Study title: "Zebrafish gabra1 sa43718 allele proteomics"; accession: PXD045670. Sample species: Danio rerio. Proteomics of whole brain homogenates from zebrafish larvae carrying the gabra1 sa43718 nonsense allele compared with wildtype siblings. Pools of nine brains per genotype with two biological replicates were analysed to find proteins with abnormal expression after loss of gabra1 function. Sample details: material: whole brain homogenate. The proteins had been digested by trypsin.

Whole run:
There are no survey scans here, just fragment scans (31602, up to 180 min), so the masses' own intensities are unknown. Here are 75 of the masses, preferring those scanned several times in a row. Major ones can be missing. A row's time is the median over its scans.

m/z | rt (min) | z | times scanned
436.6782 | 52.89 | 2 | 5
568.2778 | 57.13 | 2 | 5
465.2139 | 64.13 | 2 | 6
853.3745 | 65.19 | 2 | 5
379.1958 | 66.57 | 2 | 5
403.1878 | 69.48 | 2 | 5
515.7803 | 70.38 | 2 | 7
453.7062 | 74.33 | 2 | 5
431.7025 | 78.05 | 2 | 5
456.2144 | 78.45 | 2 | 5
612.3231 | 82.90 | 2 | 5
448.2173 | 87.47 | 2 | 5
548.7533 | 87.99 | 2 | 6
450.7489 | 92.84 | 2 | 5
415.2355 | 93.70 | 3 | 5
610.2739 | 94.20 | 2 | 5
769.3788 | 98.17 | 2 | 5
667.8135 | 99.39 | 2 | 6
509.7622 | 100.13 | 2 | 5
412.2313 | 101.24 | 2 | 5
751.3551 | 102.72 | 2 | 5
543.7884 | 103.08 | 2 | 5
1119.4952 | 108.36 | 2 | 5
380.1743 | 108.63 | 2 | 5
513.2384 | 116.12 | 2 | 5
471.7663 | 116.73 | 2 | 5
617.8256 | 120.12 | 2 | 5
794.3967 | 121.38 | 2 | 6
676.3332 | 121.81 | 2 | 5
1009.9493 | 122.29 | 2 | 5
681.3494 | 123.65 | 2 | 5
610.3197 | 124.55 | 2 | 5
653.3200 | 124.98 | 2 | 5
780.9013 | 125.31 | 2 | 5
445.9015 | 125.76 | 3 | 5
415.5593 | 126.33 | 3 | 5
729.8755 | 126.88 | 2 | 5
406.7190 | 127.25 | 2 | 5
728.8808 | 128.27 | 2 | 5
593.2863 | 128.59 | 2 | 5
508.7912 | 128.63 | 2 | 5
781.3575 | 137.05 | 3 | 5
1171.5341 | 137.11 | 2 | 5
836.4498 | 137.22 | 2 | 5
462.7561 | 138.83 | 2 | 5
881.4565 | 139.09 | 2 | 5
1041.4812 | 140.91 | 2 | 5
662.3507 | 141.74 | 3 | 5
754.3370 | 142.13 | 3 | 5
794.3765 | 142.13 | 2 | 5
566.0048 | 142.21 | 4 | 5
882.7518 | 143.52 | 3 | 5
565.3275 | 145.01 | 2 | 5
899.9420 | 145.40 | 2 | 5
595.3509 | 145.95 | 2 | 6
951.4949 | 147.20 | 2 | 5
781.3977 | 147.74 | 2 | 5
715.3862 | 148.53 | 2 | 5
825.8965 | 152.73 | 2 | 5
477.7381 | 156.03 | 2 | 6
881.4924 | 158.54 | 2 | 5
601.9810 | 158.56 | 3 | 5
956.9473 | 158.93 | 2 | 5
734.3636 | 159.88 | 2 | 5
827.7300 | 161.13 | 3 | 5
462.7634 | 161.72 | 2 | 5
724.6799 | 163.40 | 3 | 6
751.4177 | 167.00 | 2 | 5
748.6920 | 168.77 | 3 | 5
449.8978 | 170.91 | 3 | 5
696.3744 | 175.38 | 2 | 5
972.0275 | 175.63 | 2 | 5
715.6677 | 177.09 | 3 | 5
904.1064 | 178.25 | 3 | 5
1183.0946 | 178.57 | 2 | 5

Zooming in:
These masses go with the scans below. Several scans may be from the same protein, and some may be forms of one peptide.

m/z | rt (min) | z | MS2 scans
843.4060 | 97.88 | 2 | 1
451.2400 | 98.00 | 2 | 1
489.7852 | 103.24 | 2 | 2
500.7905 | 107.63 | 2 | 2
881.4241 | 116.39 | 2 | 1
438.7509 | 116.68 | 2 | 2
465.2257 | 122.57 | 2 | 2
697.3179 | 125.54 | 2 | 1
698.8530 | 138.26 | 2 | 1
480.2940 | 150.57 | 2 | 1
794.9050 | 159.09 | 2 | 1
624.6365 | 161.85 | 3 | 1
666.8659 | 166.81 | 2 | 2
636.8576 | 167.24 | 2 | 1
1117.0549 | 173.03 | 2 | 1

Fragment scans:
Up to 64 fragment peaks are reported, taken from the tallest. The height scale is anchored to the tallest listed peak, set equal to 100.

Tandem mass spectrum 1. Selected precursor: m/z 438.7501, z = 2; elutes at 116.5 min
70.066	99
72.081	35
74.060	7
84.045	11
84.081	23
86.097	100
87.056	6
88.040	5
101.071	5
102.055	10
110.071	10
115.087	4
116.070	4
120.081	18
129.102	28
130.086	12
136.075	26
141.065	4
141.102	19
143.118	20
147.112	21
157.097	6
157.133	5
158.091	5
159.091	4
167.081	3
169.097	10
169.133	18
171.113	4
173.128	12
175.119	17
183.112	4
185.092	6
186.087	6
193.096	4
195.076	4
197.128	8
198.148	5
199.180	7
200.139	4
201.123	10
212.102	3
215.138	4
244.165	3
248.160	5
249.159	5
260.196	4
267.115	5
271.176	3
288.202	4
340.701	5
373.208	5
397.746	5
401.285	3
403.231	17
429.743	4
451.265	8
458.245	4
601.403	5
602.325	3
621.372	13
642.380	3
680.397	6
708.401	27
First choice: APSGLYLR (99%)
What each peak is:
70.066	99 = immonium P
72.081	35 = unknown
74.060	7 = unknown
84.045	11 = unknown
84.081	23 = unknown
86.097	100 = immonium L/I
87.056	6 = unknown
88.040	5 = unknown
101.071	5 = unknown
102.055	10 = unknown
110.071	10 = unknown
115.087	4 = unknown
116.070	4 = unknown
120.081	18 = unknown
129.102	28 = unknown
130.086	12 = unknown
136.075	26 = immonium Y
141.065	4 = unknown
141.102	19 = a2
143.118	20 = int GL-CO
147.112	21 = unknown
157.097	6 = int PS-CO
157.133	5 = unknown
158.091	5 = y1-NH3
159.091	4 = unknown
167.081	3 = int PS-H2O
169.097	10 = b2
169.133	18 = unknown
171.113	4 = int GL
173.128	12 = unknown
175.119	17 = y1
183.112	4 = unknown
185.092	6 = int PS
186.087	6 = unknown
193.096	4 = unknown
195.076	4 = unknown
197.128	8 = unknown
198.148	5 = unknown
199.180	7 = unknown
200.139	4 = unknown
201.123	10 = unknown
212.102	3 = unknown
215.138	4 = unknown
244.165	3 = unknown
248.160	5 = unknown
249.159	5 = unknown
260.196	4 = unknown
267.115	5 = unknown
271.176	3 = y2-NH3
288.202	4 = y2
340.701	5 = unknown
373.208	5 = unknown
397.746	5 = unknown
401.285	3 = unknown
403.231	17 = y7 2+
429.743	4 = precursor-H2O 2+
451.265	8 = y3
458.245	4 = unknown
601.403	5 = unknown
602.325	3 = unknown
621.372	13 = y5
642.380	3 = unknown
680.397	6 = unknown
708.401	27 = y6

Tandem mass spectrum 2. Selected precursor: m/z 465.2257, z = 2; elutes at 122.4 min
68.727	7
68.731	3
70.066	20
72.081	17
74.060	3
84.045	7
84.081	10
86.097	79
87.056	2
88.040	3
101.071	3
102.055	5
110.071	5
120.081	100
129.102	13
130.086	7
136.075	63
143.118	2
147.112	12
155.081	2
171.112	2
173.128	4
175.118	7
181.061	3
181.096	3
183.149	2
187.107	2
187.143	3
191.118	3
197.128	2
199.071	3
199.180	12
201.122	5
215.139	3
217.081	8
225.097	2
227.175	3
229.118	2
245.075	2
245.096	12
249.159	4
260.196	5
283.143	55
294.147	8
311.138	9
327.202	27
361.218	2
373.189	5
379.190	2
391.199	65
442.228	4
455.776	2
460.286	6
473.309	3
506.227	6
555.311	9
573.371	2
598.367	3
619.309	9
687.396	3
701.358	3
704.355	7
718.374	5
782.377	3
First choice: FYIDPM[+15.9949]K (99%)
What each peak is:
68.727	7 = unknown
68.731	3 = unknown
70.066	20 = immonium P
72.081	17 = unknown
74.060	3 = unknown
84.045	7 = unknown
84.081	10 = immonium K-NH3
86.097	79 = immonium L/I
87.056	2 = unknown
88.040	3 = immonium D
101.071	3 = unknown
102.055	5 = unknown
110.071	5 = unknown
120.081	100 = immonium F
129.102	13 = y1-H2O
130.086	7 = y1-NH3
136.075	63 = immonium Y
143.118	2 = unknown
147.112	12 = y1
155.081	2 = unknown
171.112	2 = unknown
173.128	4 = unknown
175.118	7 = unknown
181.061	3 = unknown
181.096	3 = unknown
183.149	2 = unknown
187.107	2 = unknown
187.143	3 = unknown
191.118	3 = unknown
197.128	2 = unknown
199.071	3 = unknown
199.180	12 = unknown
201.122	5 = int ID-CO
215.139	3 = unknown
217.081	8 = unknown
225.097	2 = unknown
227.175	3 = unknown
229.118	2 = int ID
245.075	2 = unknown
245.096	12 = int PM[+15.9949]
249.159	4 = unknown
260.196	5 = unknown
283.143	55 = a2
294.147	8 = y2
311.138	9 = b2
327.202	27 = y3-CH4SO
361.218	2 = unknown
373.189	5 = y3-H2O
379.190	2 = unknown
391.199	65 = y3
442.228	4 = y4-CH4SO
455.776	2 = unknown
460.286	6 = unknown
473.309	3 = unknown
506.227	6 = y4
555.311	9 = y5-CH4SO
573.371	2 = unknown
598.367	3 = unknown
619.309	9 = y5
687.396	3 = unknown
701.358	3 = unknown
704.355	7 = unknown
718.374	5 = y6-CH4SO
782.377	3 = y6

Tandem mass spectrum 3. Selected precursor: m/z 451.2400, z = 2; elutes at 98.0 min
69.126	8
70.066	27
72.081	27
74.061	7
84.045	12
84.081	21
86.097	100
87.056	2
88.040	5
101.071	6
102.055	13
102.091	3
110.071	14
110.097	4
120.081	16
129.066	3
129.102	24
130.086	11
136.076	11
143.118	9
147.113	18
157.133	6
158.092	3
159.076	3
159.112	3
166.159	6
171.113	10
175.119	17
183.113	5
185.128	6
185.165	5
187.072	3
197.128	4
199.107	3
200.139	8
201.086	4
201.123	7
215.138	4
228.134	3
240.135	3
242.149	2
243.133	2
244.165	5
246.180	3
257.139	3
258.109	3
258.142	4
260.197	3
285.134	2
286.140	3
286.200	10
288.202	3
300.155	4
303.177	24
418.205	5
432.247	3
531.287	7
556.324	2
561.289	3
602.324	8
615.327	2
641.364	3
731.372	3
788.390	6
First choice: LGEALDQR (99%)
What each peak is:
69.126	8 = unknown
70.066	27 = unknown
72.081	27 = unknown
74.061	7 = unknown
84.045	12 = immonium E-H2O
84.081	21 = unknown
86.097	100 = immonium L/I
87.056	2 = unknown
88.040	5 = immonium D
101.071	6 = immonium Q
102.055	13 = immonium E
102.091	3 = unknown
110.071	14 = unknown
110.097	4 = unknown
120.081	16 = unknown
129.066	3 = unknown
129.102	24 = unknown
130.086	11 = unknown
136.076	11 = unknown
143.118	9 = a2
147.113	18 = unknown
157.133	6 = unknown
158.092	3 = y1-NH3
159.076	3 = unknown
159.112	3 = unknown
166.159	6 = unknown
171.113	10 = b2
175.119	17 = y1
183.113	5 = unknown
185.128	6 = unknown
185.165	5 = unknown
187.072	3 = unknown
197.128	4 = unknown
199.107	3 = unknown
200.139	8 = unknown
201.086	4 = unknown
201.123	7 = unknown
215.138	4 = unknown
228.134	3 = unknown
240.135	3 = unknown
242.149	2 = unknown
243.133	2 = unknown
244.165	5 = unknown
246.180	3 = unknown
257.139	3 = y4-H2O 2+
258.109	3 = int GEA
258.142	4 = unknown
260.197	3 = unknown
285.134	2 = unknown
286.140	3 = unknown
286.200	10 = unknown
288.202	3 = unknown
300.155	4 = b3
303.177	24 = y2
418.205	5 = y3
432.247	3 = unknown
531.287	7 = y4
556.324	2 = unknown
561.289	3 = unknown
602.324	8 = y5
615.327	2 = unknown
641.364	3 = unknown
731.372	3 = y6
788.390	6 = y7

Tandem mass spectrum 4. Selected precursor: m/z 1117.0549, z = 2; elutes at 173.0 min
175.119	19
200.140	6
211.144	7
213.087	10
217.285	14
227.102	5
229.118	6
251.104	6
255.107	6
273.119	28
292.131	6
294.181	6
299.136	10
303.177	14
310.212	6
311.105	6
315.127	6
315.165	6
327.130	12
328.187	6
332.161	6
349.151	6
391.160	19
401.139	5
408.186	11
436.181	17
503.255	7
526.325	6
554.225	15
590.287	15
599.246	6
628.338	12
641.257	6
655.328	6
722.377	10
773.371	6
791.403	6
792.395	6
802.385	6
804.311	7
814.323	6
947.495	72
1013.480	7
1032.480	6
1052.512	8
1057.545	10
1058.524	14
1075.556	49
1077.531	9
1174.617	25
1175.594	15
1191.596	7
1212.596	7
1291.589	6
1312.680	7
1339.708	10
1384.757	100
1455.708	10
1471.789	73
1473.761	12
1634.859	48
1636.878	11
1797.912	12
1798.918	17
First choice: SGQYYYSPLVQPFLSAEQR (99%)
What each peak is:
175.119	19 = y1
200.140	6 = unknown
211.144	7 = int PL
213.087	10 = unknown
217.285	14 = unknown
227.102	5 = unknown
229.118	6 = unknown
251.104	6 = int YS
255.107	6 = b3-H2O
273.119	28 = b3
292.131	6 = int QY
294.181	6 = unknown
299.136	10 = unknown
303.177	14 = y2
310.212	6 = int PLV
311.105	6 = unknown
315.127	6 = unknown
315.165	6 = unknown
327.130	12 = unknown
328.187	6 = unknown
332.161	6 = unknown
349.151	6 = int GQY
391.160	19 = unknown
401.139	5 = unknown
408.186	11 = a4
436.181	17 = b4
503.255	7 = y4
526.325	6 = unknown
554.225	15 = unknown
590.287	15 = y5
599.246	6 = b5
628.338	12 = unknown
641.257	6 = unknown
655.328	6 = unknown
722.377	10 = unknown
773.371	6 = unknown
791.403	6 = unknown
792.395	6 = unknown
802.385	6 = unknown
804.311	7 = unknown
814.323	6 = unknown
947.495	72 = y8
1013.480	7 = unknown
1032.480	6 = unknown
1052.512	8 = unknown
1057.545	10 = y9-H2O
1058.524	14 = y9-NH3
1075.556	49 = y9
1077.531	9 = unknown
1174.617	25 = y10
1175.594	15 = unknown
1191.596	7 = unknown
1212.596	7 = unknown
1291.589	6 = unknown
1312.680	7 = unknown
1339.708	10 = unknown
1384.757	100 = y12
1455.708	10 = unknown
1471.789	73 = y13
1473.761	12 = unknown
1634.859	48 = y14
1636.878	11 = unknown
1797.912	12 = y15
1798.918	17 = y15 M+1

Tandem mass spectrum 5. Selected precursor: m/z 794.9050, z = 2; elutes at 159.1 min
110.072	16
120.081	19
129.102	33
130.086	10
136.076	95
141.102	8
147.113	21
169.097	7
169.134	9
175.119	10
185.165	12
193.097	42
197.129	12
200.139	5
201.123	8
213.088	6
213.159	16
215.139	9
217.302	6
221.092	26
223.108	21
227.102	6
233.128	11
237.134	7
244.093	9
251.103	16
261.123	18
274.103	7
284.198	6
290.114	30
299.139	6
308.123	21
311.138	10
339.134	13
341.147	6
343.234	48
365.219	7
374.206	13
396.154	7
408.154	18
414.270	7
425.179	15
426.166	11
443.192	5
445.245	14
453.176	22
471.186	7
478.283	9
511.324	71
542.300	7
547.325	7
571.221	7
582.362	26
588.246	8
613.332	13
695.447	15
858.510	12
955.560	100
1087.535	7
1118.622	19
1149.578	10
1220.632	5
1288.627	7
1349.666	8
First choice: GYSYYPYLAPAPVK (99%)
What each peak is:
110.072	16 = unknown
120.081	19 = unknown
129.102	33 = y1-H2O
130.086	10 = y1-NH3
136.076	95 = immonium Y
141.102	8 = int AP-CO
147.113	21 = y1
169.097	7 = int AP
169.134	9 = int PV-CO
175.119	10 = unknown
185.165	12 = unknown
193.097	42 = a2
197.129	12 = int PV
200.139	5 = unknown
201.123	8 = unknown
213.088	6 = unknown
213.159	16 = unknown
215.139	9 = unknown
217.302	6 = unknown
221.092	26 = b2
223.108	21 = int YS-CO
227.102	6 = unknown
233.128	11 = int YP-CO
237.134	7 = unknown
244.093	9 = unknown
251.103	16 = int YS
261.123	18 = int YP
274.103	7 = unknown
284.198	6 = unknown
290.114	30 = b3-H2O
299.139	6 = unknown
308.123	21 = b3
311.138	10 = unknown
339.134	13 = unknown
341.147	6 = unknown
343.234	48 = y3
365.219	7 = int PAPV
374.206	13 = int PYL
396.154	7 = unknown
408.154	18 = unknown
414.270	7 = y4
425.179	15 = unknown
426.166	11 = unknown
443.192	5 = a4
445.245	14 = int PYLA
453.176	22 = b4-H2O
471.186	7 = b4
478.283	9 = y9 2+
511.324	71 = y5
542.300	7 = int PYLAP
547.325	7 = unknown
571.221	7 = unknown
582.362	26 = y6
588.246	8 = unknown
613.332	13 = int PYLAPA
695.447	15 = y7
858.510	12 = y8
955.560	100 = y9
1087.535	7 = unknown
1118.622	19 = y10
1149.578	10 = unknown
1220.632	5 = unknown
1288.627	7 = unknown
1349.666	8 = unknown

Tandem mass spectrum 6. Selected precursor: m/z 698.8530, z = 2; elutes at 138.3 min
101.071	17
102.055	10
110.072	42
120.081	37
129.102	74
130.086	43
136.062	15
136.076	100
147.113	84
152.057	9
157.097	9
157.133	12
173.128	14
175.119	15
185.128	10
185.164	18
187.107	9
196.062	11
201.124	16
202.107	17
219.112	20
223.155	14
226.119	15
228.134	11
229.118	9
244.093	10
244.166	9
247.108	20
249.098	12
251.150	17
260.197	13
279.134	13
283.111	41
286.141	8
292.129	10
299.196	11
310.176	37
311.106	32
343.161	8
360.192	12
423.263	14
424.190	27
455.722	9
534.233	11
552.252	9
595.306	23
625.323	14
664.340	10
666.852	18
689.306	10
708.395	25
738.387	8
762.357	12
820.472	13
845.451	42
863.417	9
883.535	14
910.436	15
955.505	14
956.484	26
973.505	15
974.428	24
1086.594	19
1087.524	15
First choice: M[+15.9949]YLQHLGDIYK (99%)
What each peak is:
101.071	17 = immonium Q
102.055	10 = unknown
110.072	42 = immonium H
120.081	37 = unknown
129.102	74 = y1-H2O
130.086	43 = y1-NH3
136.062	15 = unknown
136.076	100 = immonium Y
147.113	84 = y1
152.057	9 = unknown
157.097	9 = unknown
157.133	12 = unknown
173.128	14 = unknown
175.119	15 = unknown
185.128	10 = unknown
185.164	18 = unknown
187.107	9 = unknown
196.062	11 = unknown
201.124	16 = int DI-CO
202.107	17 = unknown
219.112	20 = unknown
223.155	14 = int HL-CO
226.119	15 = unknown
228.134	11 = unknown
229.118	9 = int DI
244.093	10 = unknown
244.166	9 = unknown
247.108	20 = b2-CH4SO
249.098	12 = unknown
251.150	17 = int HL
260.197	13 = unknown
279.134	13 = unknown
283.111	41 = a2
286.141	8 = int LGD
292.129	10 = unknown
299.196	11 = unknown
310.176	37 = y2
311.106	32 = b2
343.161	8 = unknown
360.192	12 = b3-CH4SO
423.263	14 = y3
424.190	27 = b3
455.722	9 = unknown
534.233	11 = b4-H2O
552.252	9 = b4
595.306	23 = y5
625.323	14 = unknown
664.340	10 = unknown
666.852	18 = precursor-CH4SO 2+
689.306	10 = b5
708.395	25 = y6
738.387	8 = unknown
762.357	12 = unknown
820.472	13 = unknown
845.451	42 = y7
863.417	9 = unknown
883.535	14 = unknown
910.436	15 = b8-CH4SO
955.505	14 = y8-H2O
956.484	26 = y8-NH3
973.505	15 = y8
974.428	24 = unknown
1086.594	19 = y9
1087.524	15 = b9

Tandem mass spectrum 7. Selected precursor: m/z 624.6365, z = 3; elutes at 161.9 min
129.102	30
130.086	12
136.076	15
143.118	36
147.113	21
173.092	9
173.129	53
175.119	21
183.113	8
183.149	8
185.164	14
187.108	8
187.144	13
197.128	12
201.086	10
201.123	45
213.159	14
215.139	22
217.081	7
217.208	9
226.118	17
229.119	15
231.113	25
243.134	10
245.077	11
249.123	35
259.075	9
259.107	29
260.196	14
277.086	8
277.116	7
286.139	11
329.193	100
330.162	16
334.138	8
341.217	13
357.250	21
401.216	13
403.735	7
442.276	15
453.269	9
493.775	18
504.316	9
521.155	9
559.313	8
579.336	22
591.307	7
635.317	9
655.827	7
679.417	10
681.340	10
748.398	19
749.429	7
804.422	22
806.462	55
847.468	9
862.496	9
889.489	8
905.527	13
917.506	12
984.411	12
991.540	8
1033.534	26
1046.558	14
First choice: EFGIDEM[+15.9949]EVGGIHIPGR (99%)
What each peak is:
129.102	30 = unknown
130.086	12 = unknown
136.076	15 = unknown
143.118	36 = unknown
147.113	21 = unknown
173.092	9 = unknown
173.129	53 = unknown
175.119	21 = y1
183.113	8 = unknown
183.149	8 = unknown
185.164	14 = unknown
187.108	8 = unknown
187.144	13 = unknown
197.128	12 = unknown
201.086	10 = unknown
201.123	45 = unknown
213.159	14 = unknown
215.139	22 = unknown
217.081	7 = unknown
217.208	9 = unknown
226.118	17 = unknown
229.119	15 = unknown
231.113	25 = unknown
243.134	10 = unknown
245.077	11 = unknown
249.123	35 = a2
259.075	9 = unknown
259.107	29 = b2-H2O
260.196	14 = unknown
277.086	8 = unknown
277.116	7 = b2
286.139	11 = int GID
329.193	100 = y3
330.162	16 = unknown
334.138	8 = b3
341.217	13 = unknown
357.250	21 = unknown
401.216	13 = unknown
403.735	7 = y8 2+
442.276	15 = y4
453.269	9 = y9 2+
493.775	18 = unknown
504.316	9 = unknown
521.155	9 = int DEM[+15.9949]E
559.313	8 = unknown
579.336	22 = y5
591.307	7 = y11 2+
635.317	9 = unknown
655.827	7 = y12 2+
679.417	10 = unknown
681.340	10 = unknown
748.398	19 = unknown
749.429	7 = unknown
804.422	22 = unknown
806.462	55 = y8
847.468	9 = unknown
862.496	9 = unknown
889.489	8 = unknown
905.527	13 = y9
917.506	12 = unknown
984.411	12 = unknown
991.540	8 = unknown
1033.534	26 = unknown
1046.558	14 = unknown
Likely interfering peptide: LTGEVLDIMTR, 2+, precursor 624.34. Ions: b2 215.139, y5 635.317, y6 748.398, y7 847.468, y9 1033.534

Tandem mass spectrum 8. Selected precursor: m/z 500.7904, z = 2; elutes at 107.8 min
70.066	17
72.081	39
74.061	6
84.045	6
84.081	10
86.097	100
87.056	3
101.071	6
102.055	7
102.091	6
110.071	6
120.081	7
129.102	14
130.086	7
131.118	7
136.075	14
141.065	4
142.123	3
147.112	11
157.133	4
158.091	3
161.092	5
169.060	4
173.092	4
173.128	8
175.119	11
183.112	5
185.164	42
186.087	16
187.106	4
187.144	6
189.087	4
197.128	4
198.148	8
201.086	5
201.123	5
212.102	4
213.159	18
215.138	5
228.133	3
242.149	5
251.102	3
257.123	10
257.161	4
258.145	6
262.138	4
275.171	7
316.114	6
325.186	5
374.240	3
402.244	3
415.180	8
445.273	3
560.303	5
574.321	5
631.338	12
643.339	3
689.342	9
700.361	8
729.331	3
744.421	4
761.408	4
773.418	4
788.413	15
First choice: VLVDEAVQK (90%)
What each peak is:
70.066	17 = unknown
72.081	39 = immonium V
74.061	6 = unknown
84.045	6 = immonium E-H2O
84.081	10 = immonium K-NH3
86.097	100 = immonium L/I
87.056	3 = unknown
101.071	6 = immonium Q
102.055	7 = immonium E
102.091	6 = unknown
110.071	6 = unknown
120.081	7 = unknown
129.102	14 = y1-H2O
130.086	7 = y1-NH3
131.118	7 = unknown
136.075	14 = unknown
141.065	4 = unknown
142.123	3 = unknown
147.112	11 = y1
157.133	4 = unknown
158.091	3 = unknown
161.092	5 = unknown
169.060	4 = unknown
173.092	4 = int EA-CO
173.128	8 = unknown
175.119	11 = unknown
183.112	5 = unknown
185.164	42 = a2
186.087	16 = unknown
187.106	4 = unknown
187.144	6 = unknown
189.087	4 = unknown
197.128	4 = unknown
198.148	8 = unknown
201.086	5 = int EA
201.123	5 = unknown
212.102	4 = unknown
213.159	18 = b2
215.138	5 = unknown
228.133	3 = int VQ
242.149	5 = unknown
251.102	3 = unknown
257.123	10 = unknown
257.161	4 = y2-H2O
258.145	6 = y2-NH3
262.138	4 = unknown
275.171	7 = y2
316.114	6 = int DEA
325.186	5 = unknown
374.240	3 = y3
402.244	3 = unknown
415.180	8 = int VDEA
445.273	3 = y4
560.303	5 = unknown
574.321	5 = y5
631.338	12 = unknown
643.339	3 = unknown
689.342	9 = y6
700.361	8 = unknown
729.331	3 = unknown
744.421	4 = unknown
761.408	4 = unknown
773.418	4 = unknown
788.413	15 = y7

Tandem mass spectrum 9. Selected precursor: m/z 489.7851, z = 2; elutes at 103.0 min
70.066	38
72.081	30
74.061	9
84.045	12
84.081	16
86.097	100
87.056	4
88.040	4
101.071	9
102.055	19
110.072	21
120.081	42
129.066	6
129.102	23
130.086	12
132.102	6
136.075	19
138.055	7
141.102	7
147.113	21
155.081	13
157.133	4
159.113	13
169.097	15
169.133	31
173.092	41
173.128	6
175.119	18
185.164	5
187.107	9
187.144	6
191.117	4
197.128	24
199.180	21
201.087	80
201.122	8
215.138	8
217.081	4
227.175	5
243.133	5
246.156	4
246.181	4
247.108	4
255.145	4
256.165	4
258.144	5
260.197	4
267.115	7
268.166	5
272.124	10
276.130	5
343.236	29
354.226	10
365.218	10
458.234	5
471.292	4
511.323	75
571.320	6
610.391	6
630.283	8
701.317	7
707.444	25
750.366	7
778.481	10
First choice: AEAPVPAPVK (99%)
What each peak is:
70.066	38 = immonium P
72.081	30 = immonium V
74.061	9 = unknown
84.045	12 = immonium E-H2O
84.081	16 = immonium K-NH3
86.097	100 = unknown
87.056	4 = unknown
88.040	4 = unknown
101.071	9 = unknown
102.055	19 = immonium E
110.072	21 = unknown
120.081	42 = unknown
129.066	6 = unknown
129.102	23 = y1-H2O
130.086	12 = y1-NH3
132.102	6 = unknown
136.075	19 = unknown
138.055	7 = unknown
141.102	7 = int AP-CO
147.113	21 = y1
155.081	13 = unknown
157.133	4 = unknown
159.113	13 = unknown
169.097	15 = int AP
169.133	31 = int PV-CO
173.092	41 = a2
173.128	6 = unknown
175.119	18 = unknown
185.164	5 = unknown
187.107	9 = unknown
187.144	6 = unknown
191.117	4 = unknown
197.128	24 = int PV
199.180	21 = unknown
201.087	80 = b2
201.122	8 = unknown
215.138	8 = unknown
217.081	4 = unknown
227.175	5 = unknown
243.133	5 = unknown
246.156	4 = unknown
246.181	4 = y2
247.108	4 = unknown
255.145	4 = unknown
256.165	4 = y5 2+
258.144	5 = unknown
260.197	4 = unknown
267.115	7 = unknown
268.166	5 = int APV
272.124	10 = b3
276.130	5 = unknown
343.236	29 = y3
354.226	10 = y7 2+
365.218	10 = int APVP
458.234	5 = unknown
471.292	4 = unknown
511.323	75 = y5
571.320	6 = unknown
610.391	6 = y6
630.283	8 = unknown
701.317	7 = unknown
707.444	25 = y7
750.366	7 = unknown
778.481	10 = y8

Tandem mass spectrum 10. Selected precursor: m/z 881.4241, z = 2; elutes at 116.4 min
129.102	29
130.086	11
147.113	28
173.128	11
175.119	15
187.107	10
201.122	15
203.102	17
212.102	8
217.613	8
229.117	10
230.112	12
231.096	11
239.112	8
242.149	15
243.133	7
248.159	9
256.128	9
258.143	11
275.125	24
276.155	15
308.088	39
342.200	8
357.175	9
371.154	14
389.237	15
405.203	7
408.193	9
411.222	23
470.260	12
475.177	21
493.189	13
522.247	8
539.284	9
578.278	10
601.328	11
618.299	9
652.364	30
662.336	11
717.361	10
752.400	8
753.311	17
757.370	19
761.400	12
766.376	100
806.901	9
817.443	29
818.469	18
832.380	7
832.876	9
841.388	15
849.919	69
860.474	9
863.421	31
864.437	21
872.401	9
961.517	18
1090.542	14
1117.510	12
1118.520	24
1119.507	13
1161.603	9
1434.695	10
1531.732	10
First choice: TEPGTDAETVVKEEEK (99%)
What each peak is:
129.102	29 = y1-H2O
130.086	11 = y1-NH3
147.113	28 = y1
173.128	11 = unknown
175.119	15 = unknown
187.107	10 = unknown
201.122	15 = unknown
203.102	17 = a2
212.102	8 = unknown
217.613	8 = unknown
229.117	10 = unknown
230.112	12 = unknown
231.096	11 = b2
239.112	8 = unknown
242.149	15 = unknown
243.133	7 = unknown
248.159	9 = unknown
256.128	9 = int PGT
258.143	11 = y2-H2O
275.125	24 = unknown
276.155	15 = y2
308.088	39 = unknown
342.200	8 = unknown
357.175	9 = unknown
371.154	14 = int PGTD
389.237	15 = unknown
405.203	7 = y3
408.193	9 = unknown
411.222	23 = unknown
470.260	12 = unknown
475.177	21 = unknown
493.189	13 = unknown
522.247	8 = unknown
539.284	9 = unknown
578.278	10 = unknown
601.328	11 = unknown
618.299	9 = unknown
652.364	30 = unknown
662.336	11 = y5
717.361	10 = unknown
752.400	8 = unknown
753.311	17 = unknown
757.370	19 = y14-H2O 2+
761.400	12 = y6
766.376	100 = y14 2+
806.901	9 = unknown
817.443	29 = unknown
818.469	18 = unknown
832.380	7 = unknown
832.876	9 = unknown
841.388	15 = unknown
849.919	69 = unknown
860.474	9 = y7
863.421	31 = unknown
864.437	21 = unknown
872.401	9 = unknown
961.517	18 = y8
1090.542	14 = unknown
1117.510	12 = unknown
1118.520	24 = unknown
1119.507	13 = unknown
1161.603	9 = y10
1434.695	10 = y13
1531.732	10 = y14

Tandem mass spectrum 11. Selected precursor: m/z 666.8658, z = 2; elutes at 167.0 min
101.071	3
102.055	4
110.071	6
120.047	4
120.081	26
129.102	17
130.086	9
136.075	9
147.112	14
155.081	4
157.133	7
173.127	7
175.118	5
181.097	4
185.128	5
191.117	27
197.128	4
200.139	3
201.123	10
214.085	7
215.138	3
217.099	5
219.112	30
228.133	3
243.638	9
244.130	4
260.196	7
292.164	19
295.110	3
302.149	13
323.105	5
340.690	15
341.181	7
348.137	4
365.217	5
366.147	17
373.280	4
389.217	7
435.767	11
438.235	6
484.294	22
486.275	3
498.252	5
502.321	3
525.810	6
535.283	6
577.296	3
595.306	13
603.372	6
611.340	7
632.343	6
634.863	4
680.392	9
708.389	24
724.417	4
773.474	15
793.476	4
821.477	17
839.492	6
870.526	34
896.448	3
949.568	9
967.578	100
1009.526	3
First choice: AFM[+15.9949]PPGLTEIIK (99%)
What each peak is:
101.071	3 = unknown
102.055	4 = immonium E
110.071	6 = unknown
120.047	4 = unknown
120.081	26 = immonium F
129.102	17 = y1-H2O
130.086	9 = y1-NH3
136.075	9 = unknown
147.112	14 = y1
155.081	4 = int PG
157.133	7 = unknown
173.127	7 = unknown
175.118	5 = unknown
181.097	4 = unknown
185.128	5 = unknown
191.117	27 = a2
197.128	4 = int LT-H2O
200.139	3 = unknown
201.123	10 = unknown
214.085	7 = unknown
215.138	3 = int LT
217.099	5 = unknown
219.112	30 = b2
228.133	3 = unknown
243.638	9 = unknown
244.130	4 = unknown
260.196	7 = y2
292.164	19 = unknown
295.110	3 = int FM[+15.9949]
302.149	13 = b3-CH4SO
323.105	5 = unknown
340.690	15 = unknown
341.181	7 = unknown
348.137	4 = b3-H2O
365.217	5 = int PPGL
366.147	17 = b3
373.280	4 = y3
389.217	7 = unknown
435.767	11 = y8 2+
438.235	6 = unknown
484.294	22 = y9 2+
486.275	3 = unknown
498.252	5 = int PGLTE
502.321	3 = y4
525.810	6 = unknown
535.283	6 = unknown
577.296	3 = unknown
595.306	13 = int PPGLTE
603.372	6 = y5
611.340	7 = int PGLTEI
632.343	6 = unknown
634.863	4 = precursor-CH4SO 2+
680.392	9 = unknown
708.389	24 = unknown
724.417	4 = unknown
773.474	15 = y7
793.476	4 = unknown
821.477	17 = unknown
839.492	6 = unknown
870.526	34 = y8
896.448	3 = b9-CH4SO
949.568	9 = y9-H2O
967.578	100 = y9
1009.526	3 = b10-CH4SO

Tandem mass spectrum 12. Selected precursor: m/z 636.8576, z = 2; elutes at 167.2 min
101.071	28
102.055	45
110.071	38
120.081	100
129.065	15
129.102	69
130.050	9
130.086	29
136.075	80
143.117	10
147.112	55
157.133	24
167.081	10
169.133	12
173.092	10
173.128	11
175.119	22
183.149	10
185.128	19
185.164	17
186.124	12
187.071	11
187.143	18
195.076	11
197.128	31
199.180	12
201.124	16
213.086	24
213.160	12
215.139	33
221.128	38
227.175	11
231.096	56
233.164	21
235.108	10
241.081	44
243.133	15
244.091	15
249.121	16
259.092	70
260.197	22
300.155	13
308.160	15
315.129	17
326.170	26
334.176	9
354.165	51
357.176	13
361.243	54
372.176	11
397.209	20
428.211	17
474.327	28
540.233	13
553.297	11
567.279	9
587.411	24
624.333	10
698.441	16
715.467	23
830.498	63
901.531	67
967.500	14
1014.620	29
First choice: EELADQLLTLK (99%)
What each peak is:
101.071	28 = immonium Q
102.055	45 = a1
110.071	38 = unknown
120.081	100 = unknown
129.065	15 = unknown
129.102	69 = y1-H2O
130.050	9 = unknown
130.086	29 = y1-NH3
136.075	80 = unknown
143.117	10 = unknown
147.112	55 = y1
157.133	24 = int LA-CO
167.081	10 = unknown
169.133	12 = unknown
173.092	10 = unknown
173.128	11 = unknown
175.119	22 = unknown
183.149	10 = unknown
185.128	19 = int LA
185.164	17 = unknown
186.124	12 = unknown
187.071	11 = int AD
187.143	18 = int LT-CO
195.076	11 = unknown
197.128	31 = int LT-H2O
199.180	12 = int LL-CO
201.124	16 = unknown
213.086	24 = unknown
213.160	12 = unknown
215.139	33 = int LT
221.128	38 = unknown
227.175	11 = int LL
231.096	56 = a2
233.164	21 = unknown
235.108	10 = unknown
241.081	44 = b2-H2O
243.133	15 = int EL
244.091	15 = int DQ
249.121	16 = unknown
259.092	70 = b2
260.197	22 = y2
300.155	13 = int LAD
308.160	15 = unknown
315.129	17 = int ADQ
326.170	26 = unknown
334.176	9 = unknown
354.165	51 = b3-H2O
357.176	13 = int DQL
361.243	54 = y3
372.176	11 = b3
397.209	20 = unknown
428.211	17 = int LADQ
474.327	28 = y4
540.233	13 = b5-H2O
553.297	11 = unknown
567.279	9 = unknown
587.411	24 = y5
624.333	10 = unknown
698.441	16 = y6-NH3
715.467	23 = y6
830.498	63 = y7
901.531	67 = y8
967.500	14 = unknown
1014.620	29 = y9

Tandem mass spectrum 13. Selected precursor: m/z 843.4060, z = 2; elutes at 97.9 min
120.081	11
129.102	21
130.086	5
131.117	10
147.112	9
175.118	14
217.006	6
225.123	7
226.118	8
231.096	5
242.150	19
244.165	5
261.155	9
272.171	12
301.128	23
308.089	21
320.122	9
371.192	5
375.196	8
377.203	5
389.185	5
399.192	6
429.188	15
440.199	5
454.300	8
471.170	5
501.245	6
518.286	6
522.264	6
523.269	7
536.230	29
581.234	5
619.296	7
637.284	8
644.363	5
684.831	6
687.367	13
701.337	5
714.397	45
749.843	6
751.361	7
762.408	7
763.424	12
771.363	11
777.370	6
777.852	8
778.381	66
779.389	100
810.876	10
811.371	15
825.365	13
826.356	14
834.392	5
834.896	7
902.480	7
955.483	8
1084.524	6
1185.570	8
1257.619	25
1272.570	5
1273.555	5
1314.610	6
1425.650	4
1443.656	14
First choice: IQEETELAHQETEK at M+1 (90%)
What each peak is:
120.081	11 = unknown
129.102	21 = y1-H2O
130.086	5 = y1-NH3
131.117	10 = unknown
147.112	9 = y1
175.118	14 = unknown
217.006	6 = unknown
225.123	7 = b2-NH3
226.118	8 = unknown
231.096	5 = unknown
242.150	19 = b2
244.165	5 = unknown
261.155	9 = unknown
272.171	12 = unknown
301.128	23 = unknown
308.089	21 = unknown
320.122	9 = unknown
371.192	5 = b3
375.196	8 = unknown
377.203	5 = y3
389.185	5 = unknown
399.192	6 = unknown
429.188	15 = unknown
440.199	5 = unknown
454.300	8 = unknown
471.170	5 = unknown
501.245	6 = unknown
518.286	6 = unknown
522.264	6 = unknown
523.269	7 = unknown
536.230	29 = unknown
581.234	5 = unknown
619.296	7 = unknown
637.284	8 = unknown
644.363	5 = unknown
684.831	6 = unknown
687.367	13 = unknown
701.337	5 = unknown
714.397	45 = unknown
749.843	6 = unknown
751.361	7 = unknown
762.408	7 = unknown
763.424	12 = unknown
771.363	11 = y6
777.370	6 = unknown
777.852	8 = y13-NH3 2+
778.381	66 = unknown
779.389	100 = unknown
810.876	10 = unknown
811.371	15 = unknown
825.365	13 = y7-NH3
826.356	14 = unknown
834.392	5 = precursor-NH3 2+
834.896	7 = precursor-NH3 2+ M+1
902.480	7 = unknown
955.483	8 = y8
1084.524	6 = y9
1185.570	8 = y10
1257.619	25 = unknown
1272.570	5 = unknown
1273.555	5 = unknown
1314.610	6 = y11
1425.650	4 = y12-H2O
1443.656	14 = y12

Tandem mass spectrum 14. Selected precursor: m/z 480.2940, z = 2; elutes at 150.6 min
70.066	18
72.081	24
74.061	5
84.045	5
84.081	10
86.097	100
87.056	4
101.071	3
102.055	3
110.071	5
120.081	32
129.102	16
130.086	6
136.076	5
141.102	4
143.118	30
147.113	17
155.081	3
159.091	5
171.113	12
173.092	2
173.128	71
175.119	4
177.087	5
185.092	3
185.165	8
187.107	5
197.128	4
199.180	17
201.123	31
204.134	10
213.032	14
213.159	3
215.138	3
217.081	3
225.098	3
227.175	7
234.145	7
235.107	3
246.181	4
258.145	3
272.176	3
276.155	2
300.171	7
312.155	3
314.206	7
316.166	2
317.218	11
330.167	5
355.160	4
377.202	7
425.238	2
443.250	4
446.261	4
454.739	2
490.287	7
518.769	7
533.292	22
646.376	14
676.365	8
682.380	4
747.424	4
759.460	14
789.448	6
First choice: SLLISELGK (98%)
What each peak is:
70.066	18 = unknown
72.081	24 = unknown
74.061	5 = unknown
84.045	5 = immonium E-H2O
84.081	10 = immonium K-NH3
86.097	100 = immonium L/I
87.056	4 = unknown
101.071	3 = unknown
102.055	3 = immonium E
110.071	5 = unknown
120.081	32 = unknown
129.102	16 = y1-H2O
130.086	6 = y1-NH3
136.076	5 = unknown
141.102	4 = unknown
143.118	30 = int LG-CO
147.113	17 = y1
155.081	3 = unknown
159.091	5 = unknown
171.113	12 = int LG
173.092	2 = unknown
173.128	71 = a2
175.119	4 = unknown
177.087	5 = unknown
185.092	3 = unknown
185.165	8 = unknown
187.107	5 = y2-NH3
197.128	4 = unknown
199.180	17 = int LL-CO
201.123	31 = b2
204.134	10 = y2
213.032	14 = unknown
213.159	3 = unknown
215.138	3 = unknown
217.081	3 = int SE
225.098	3 = unknown
227.175	7 = int LL
234.145	7 = unknown
235.107	3 = unknown
246.181	4 = unknown
258.145	3 = y5-H2O 2+
272.176	3 = unknown
276.155	2 = unknown
300.171	7 = unknown
312.155	3 = int ISE-H2O
314.206	7 = b3
316.166	2 = unknown
317.218	11 = y3
330.167	5 = int ISE
355.160	4 = unknown
377.202	7 = unknown
425.238	2 = unknown
443.250	4 = int LISE
446.261	4 = y4
454.739	2 = unknown
490.287	7 = unknown
518.769	7 = unknown
533.292	22 = y5
646.376	14 = y6
676.365	8 = unknown
682.380	4 = unknown
747.424	4 = unknown
759.460	14 = y7
789.448	6 = unknown

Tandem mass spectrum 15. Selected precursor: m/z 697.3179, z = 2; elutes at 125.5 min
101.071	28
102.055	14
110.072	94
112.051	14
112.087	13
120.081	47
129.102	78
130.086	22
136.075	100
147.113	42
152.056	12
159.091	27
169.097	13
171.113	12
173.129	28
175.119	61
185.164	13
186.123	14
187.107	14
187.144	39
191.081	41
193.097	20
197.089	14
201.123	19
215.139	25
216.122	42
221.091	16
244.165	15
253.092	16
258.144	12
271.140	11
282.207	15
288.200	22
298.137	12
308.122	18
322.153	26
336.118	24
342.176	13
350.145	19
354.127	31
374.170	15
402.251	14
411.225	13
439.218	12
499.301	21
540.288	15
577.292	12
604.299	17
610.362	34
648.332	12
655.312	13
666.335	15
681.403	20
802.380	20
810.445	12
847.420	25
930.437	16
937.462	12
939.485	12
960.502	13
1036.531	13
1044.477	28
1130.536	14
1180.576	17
First choice: YWNQFDEHVR (99%)
What each peak is:
101.071	28 = immonium Q
102.055	14 = immonium E
110.072	94 = immonium H
112.051	14 = unknown
112.087	13 = immonium R-NH3
120.081	47 = immonium F
129.102	78 = unknown
130.086	22 = unknown
136.075	100 = immonium Y
147.113	42 = unknown
152.056	12 = unknown
159.091	27 = immonium W
169.097	13 = unknown
171.113	12 = unknown
173.129	28 = unknown
175.119	61 = y1
185.164	13 = unknown
186.123	14 = unknown
187.107	14 = unknown
187.144	39 = unknown
191.081	41 = unknown
193.097	20 = unknown
197.089	14 = unknown
201.123	19 = unknown
215.139	25 = unknown
216.122	42 = unknown
221.091	16 = unknown
244.165	15 = unknown
253.092	16 = unknown
258.144	12 = unknown
271.140	11 = unknown
282.207	15 = unknown
288.200	22 = unknown
298.137	12 = unknown
308.122	18 = unknown
322.153	26 = a2
336.118	24 = unknown
342.176	13 = unknown
350.145	19 = b2
354.127	31 = unknown
374.170	15 = unknown
402.251	14 = unknown
411.225	13 = unknown
439.218	12 = unknown
499.301	21 = unknown
540.288	15 = y4
577.292	12 = unknown
604.299	17 = unknown
610.362	34 = unknown
648.332	12 = unknown
655.312	13 = y5
666.335	15 = unknown
681.403	20 = unknown
802.380	20 = y6
810.445	12 = unknown
847.420	25 = unknown
930.437	16 = y7
937.462	12 = unknown
939.485	12 = unknown
960.502	13 = unknown
1036.531	13 = unknown
1044.477	28 = y8
1130.536	14 = unknown
1180.576	17 = unknown

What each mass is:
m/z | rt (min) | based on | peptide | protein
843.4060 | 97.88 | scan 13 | IQEETELAHQETEK at M+1 | -
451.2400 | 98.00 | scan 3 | LGEALDQR | rnf20
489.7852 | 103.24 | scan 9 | AEAPVPAPVK | and1
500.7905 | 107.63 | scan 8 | VLVDEAVQK | sars1
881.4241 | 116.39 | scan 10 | TEPGTDAETVVKEEEK | rnf20
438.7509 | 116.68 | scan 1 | APSGLYLR | and1
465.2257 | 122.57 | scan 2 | FYIDPM[+15.9949]K | gar1
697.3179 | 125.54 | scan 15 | YWNQFDEHVR | rnf20
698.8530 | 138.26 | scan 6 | M[+15.9949]YLQHLGDIYK | and1
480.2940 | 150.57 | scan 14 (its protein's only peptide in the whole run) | SLLISELGK | med10 (rests on one peptide)
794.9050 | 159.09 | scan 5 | GYSYYPYLAPAPVK | and1
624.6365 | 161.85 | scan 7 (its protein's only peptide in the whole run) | EFGIDEM[+15.9949]EVGGIHIPGR | gabpa (rests on one peptide)
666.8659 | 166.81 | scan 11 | AFM[+15.9949]PPGLTEIIK | sars1
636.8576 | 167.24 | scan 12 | EELADQLLTLK | rnf20
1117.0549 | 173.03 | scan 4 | SGQYYYSPLVQPFLSAEQR | and1

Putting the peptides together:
- Scans 1, 4, 5, 6 and 9: 5 peptides of Actinodin1 (and1, E7F5V5). These scans cover residues 109-119, 141-150, 165-178, 203-221 and 277-284 of its 570 residues.
- Scans 3, 10, 12 and 15: 4 peptides of E3 ubiquitin protein ligase (rnf20, F1R926). These scans cover residues 69-76, 107-116, 578-593 and 819-829 of its 1013 residues.
- Scans 8 and 11: 2 peptides of Serine--tRNA ligase, cytoplasmic (sars1, Q6DRC0). These scans cover residues 108-116 and 458-469 of its 515 residues.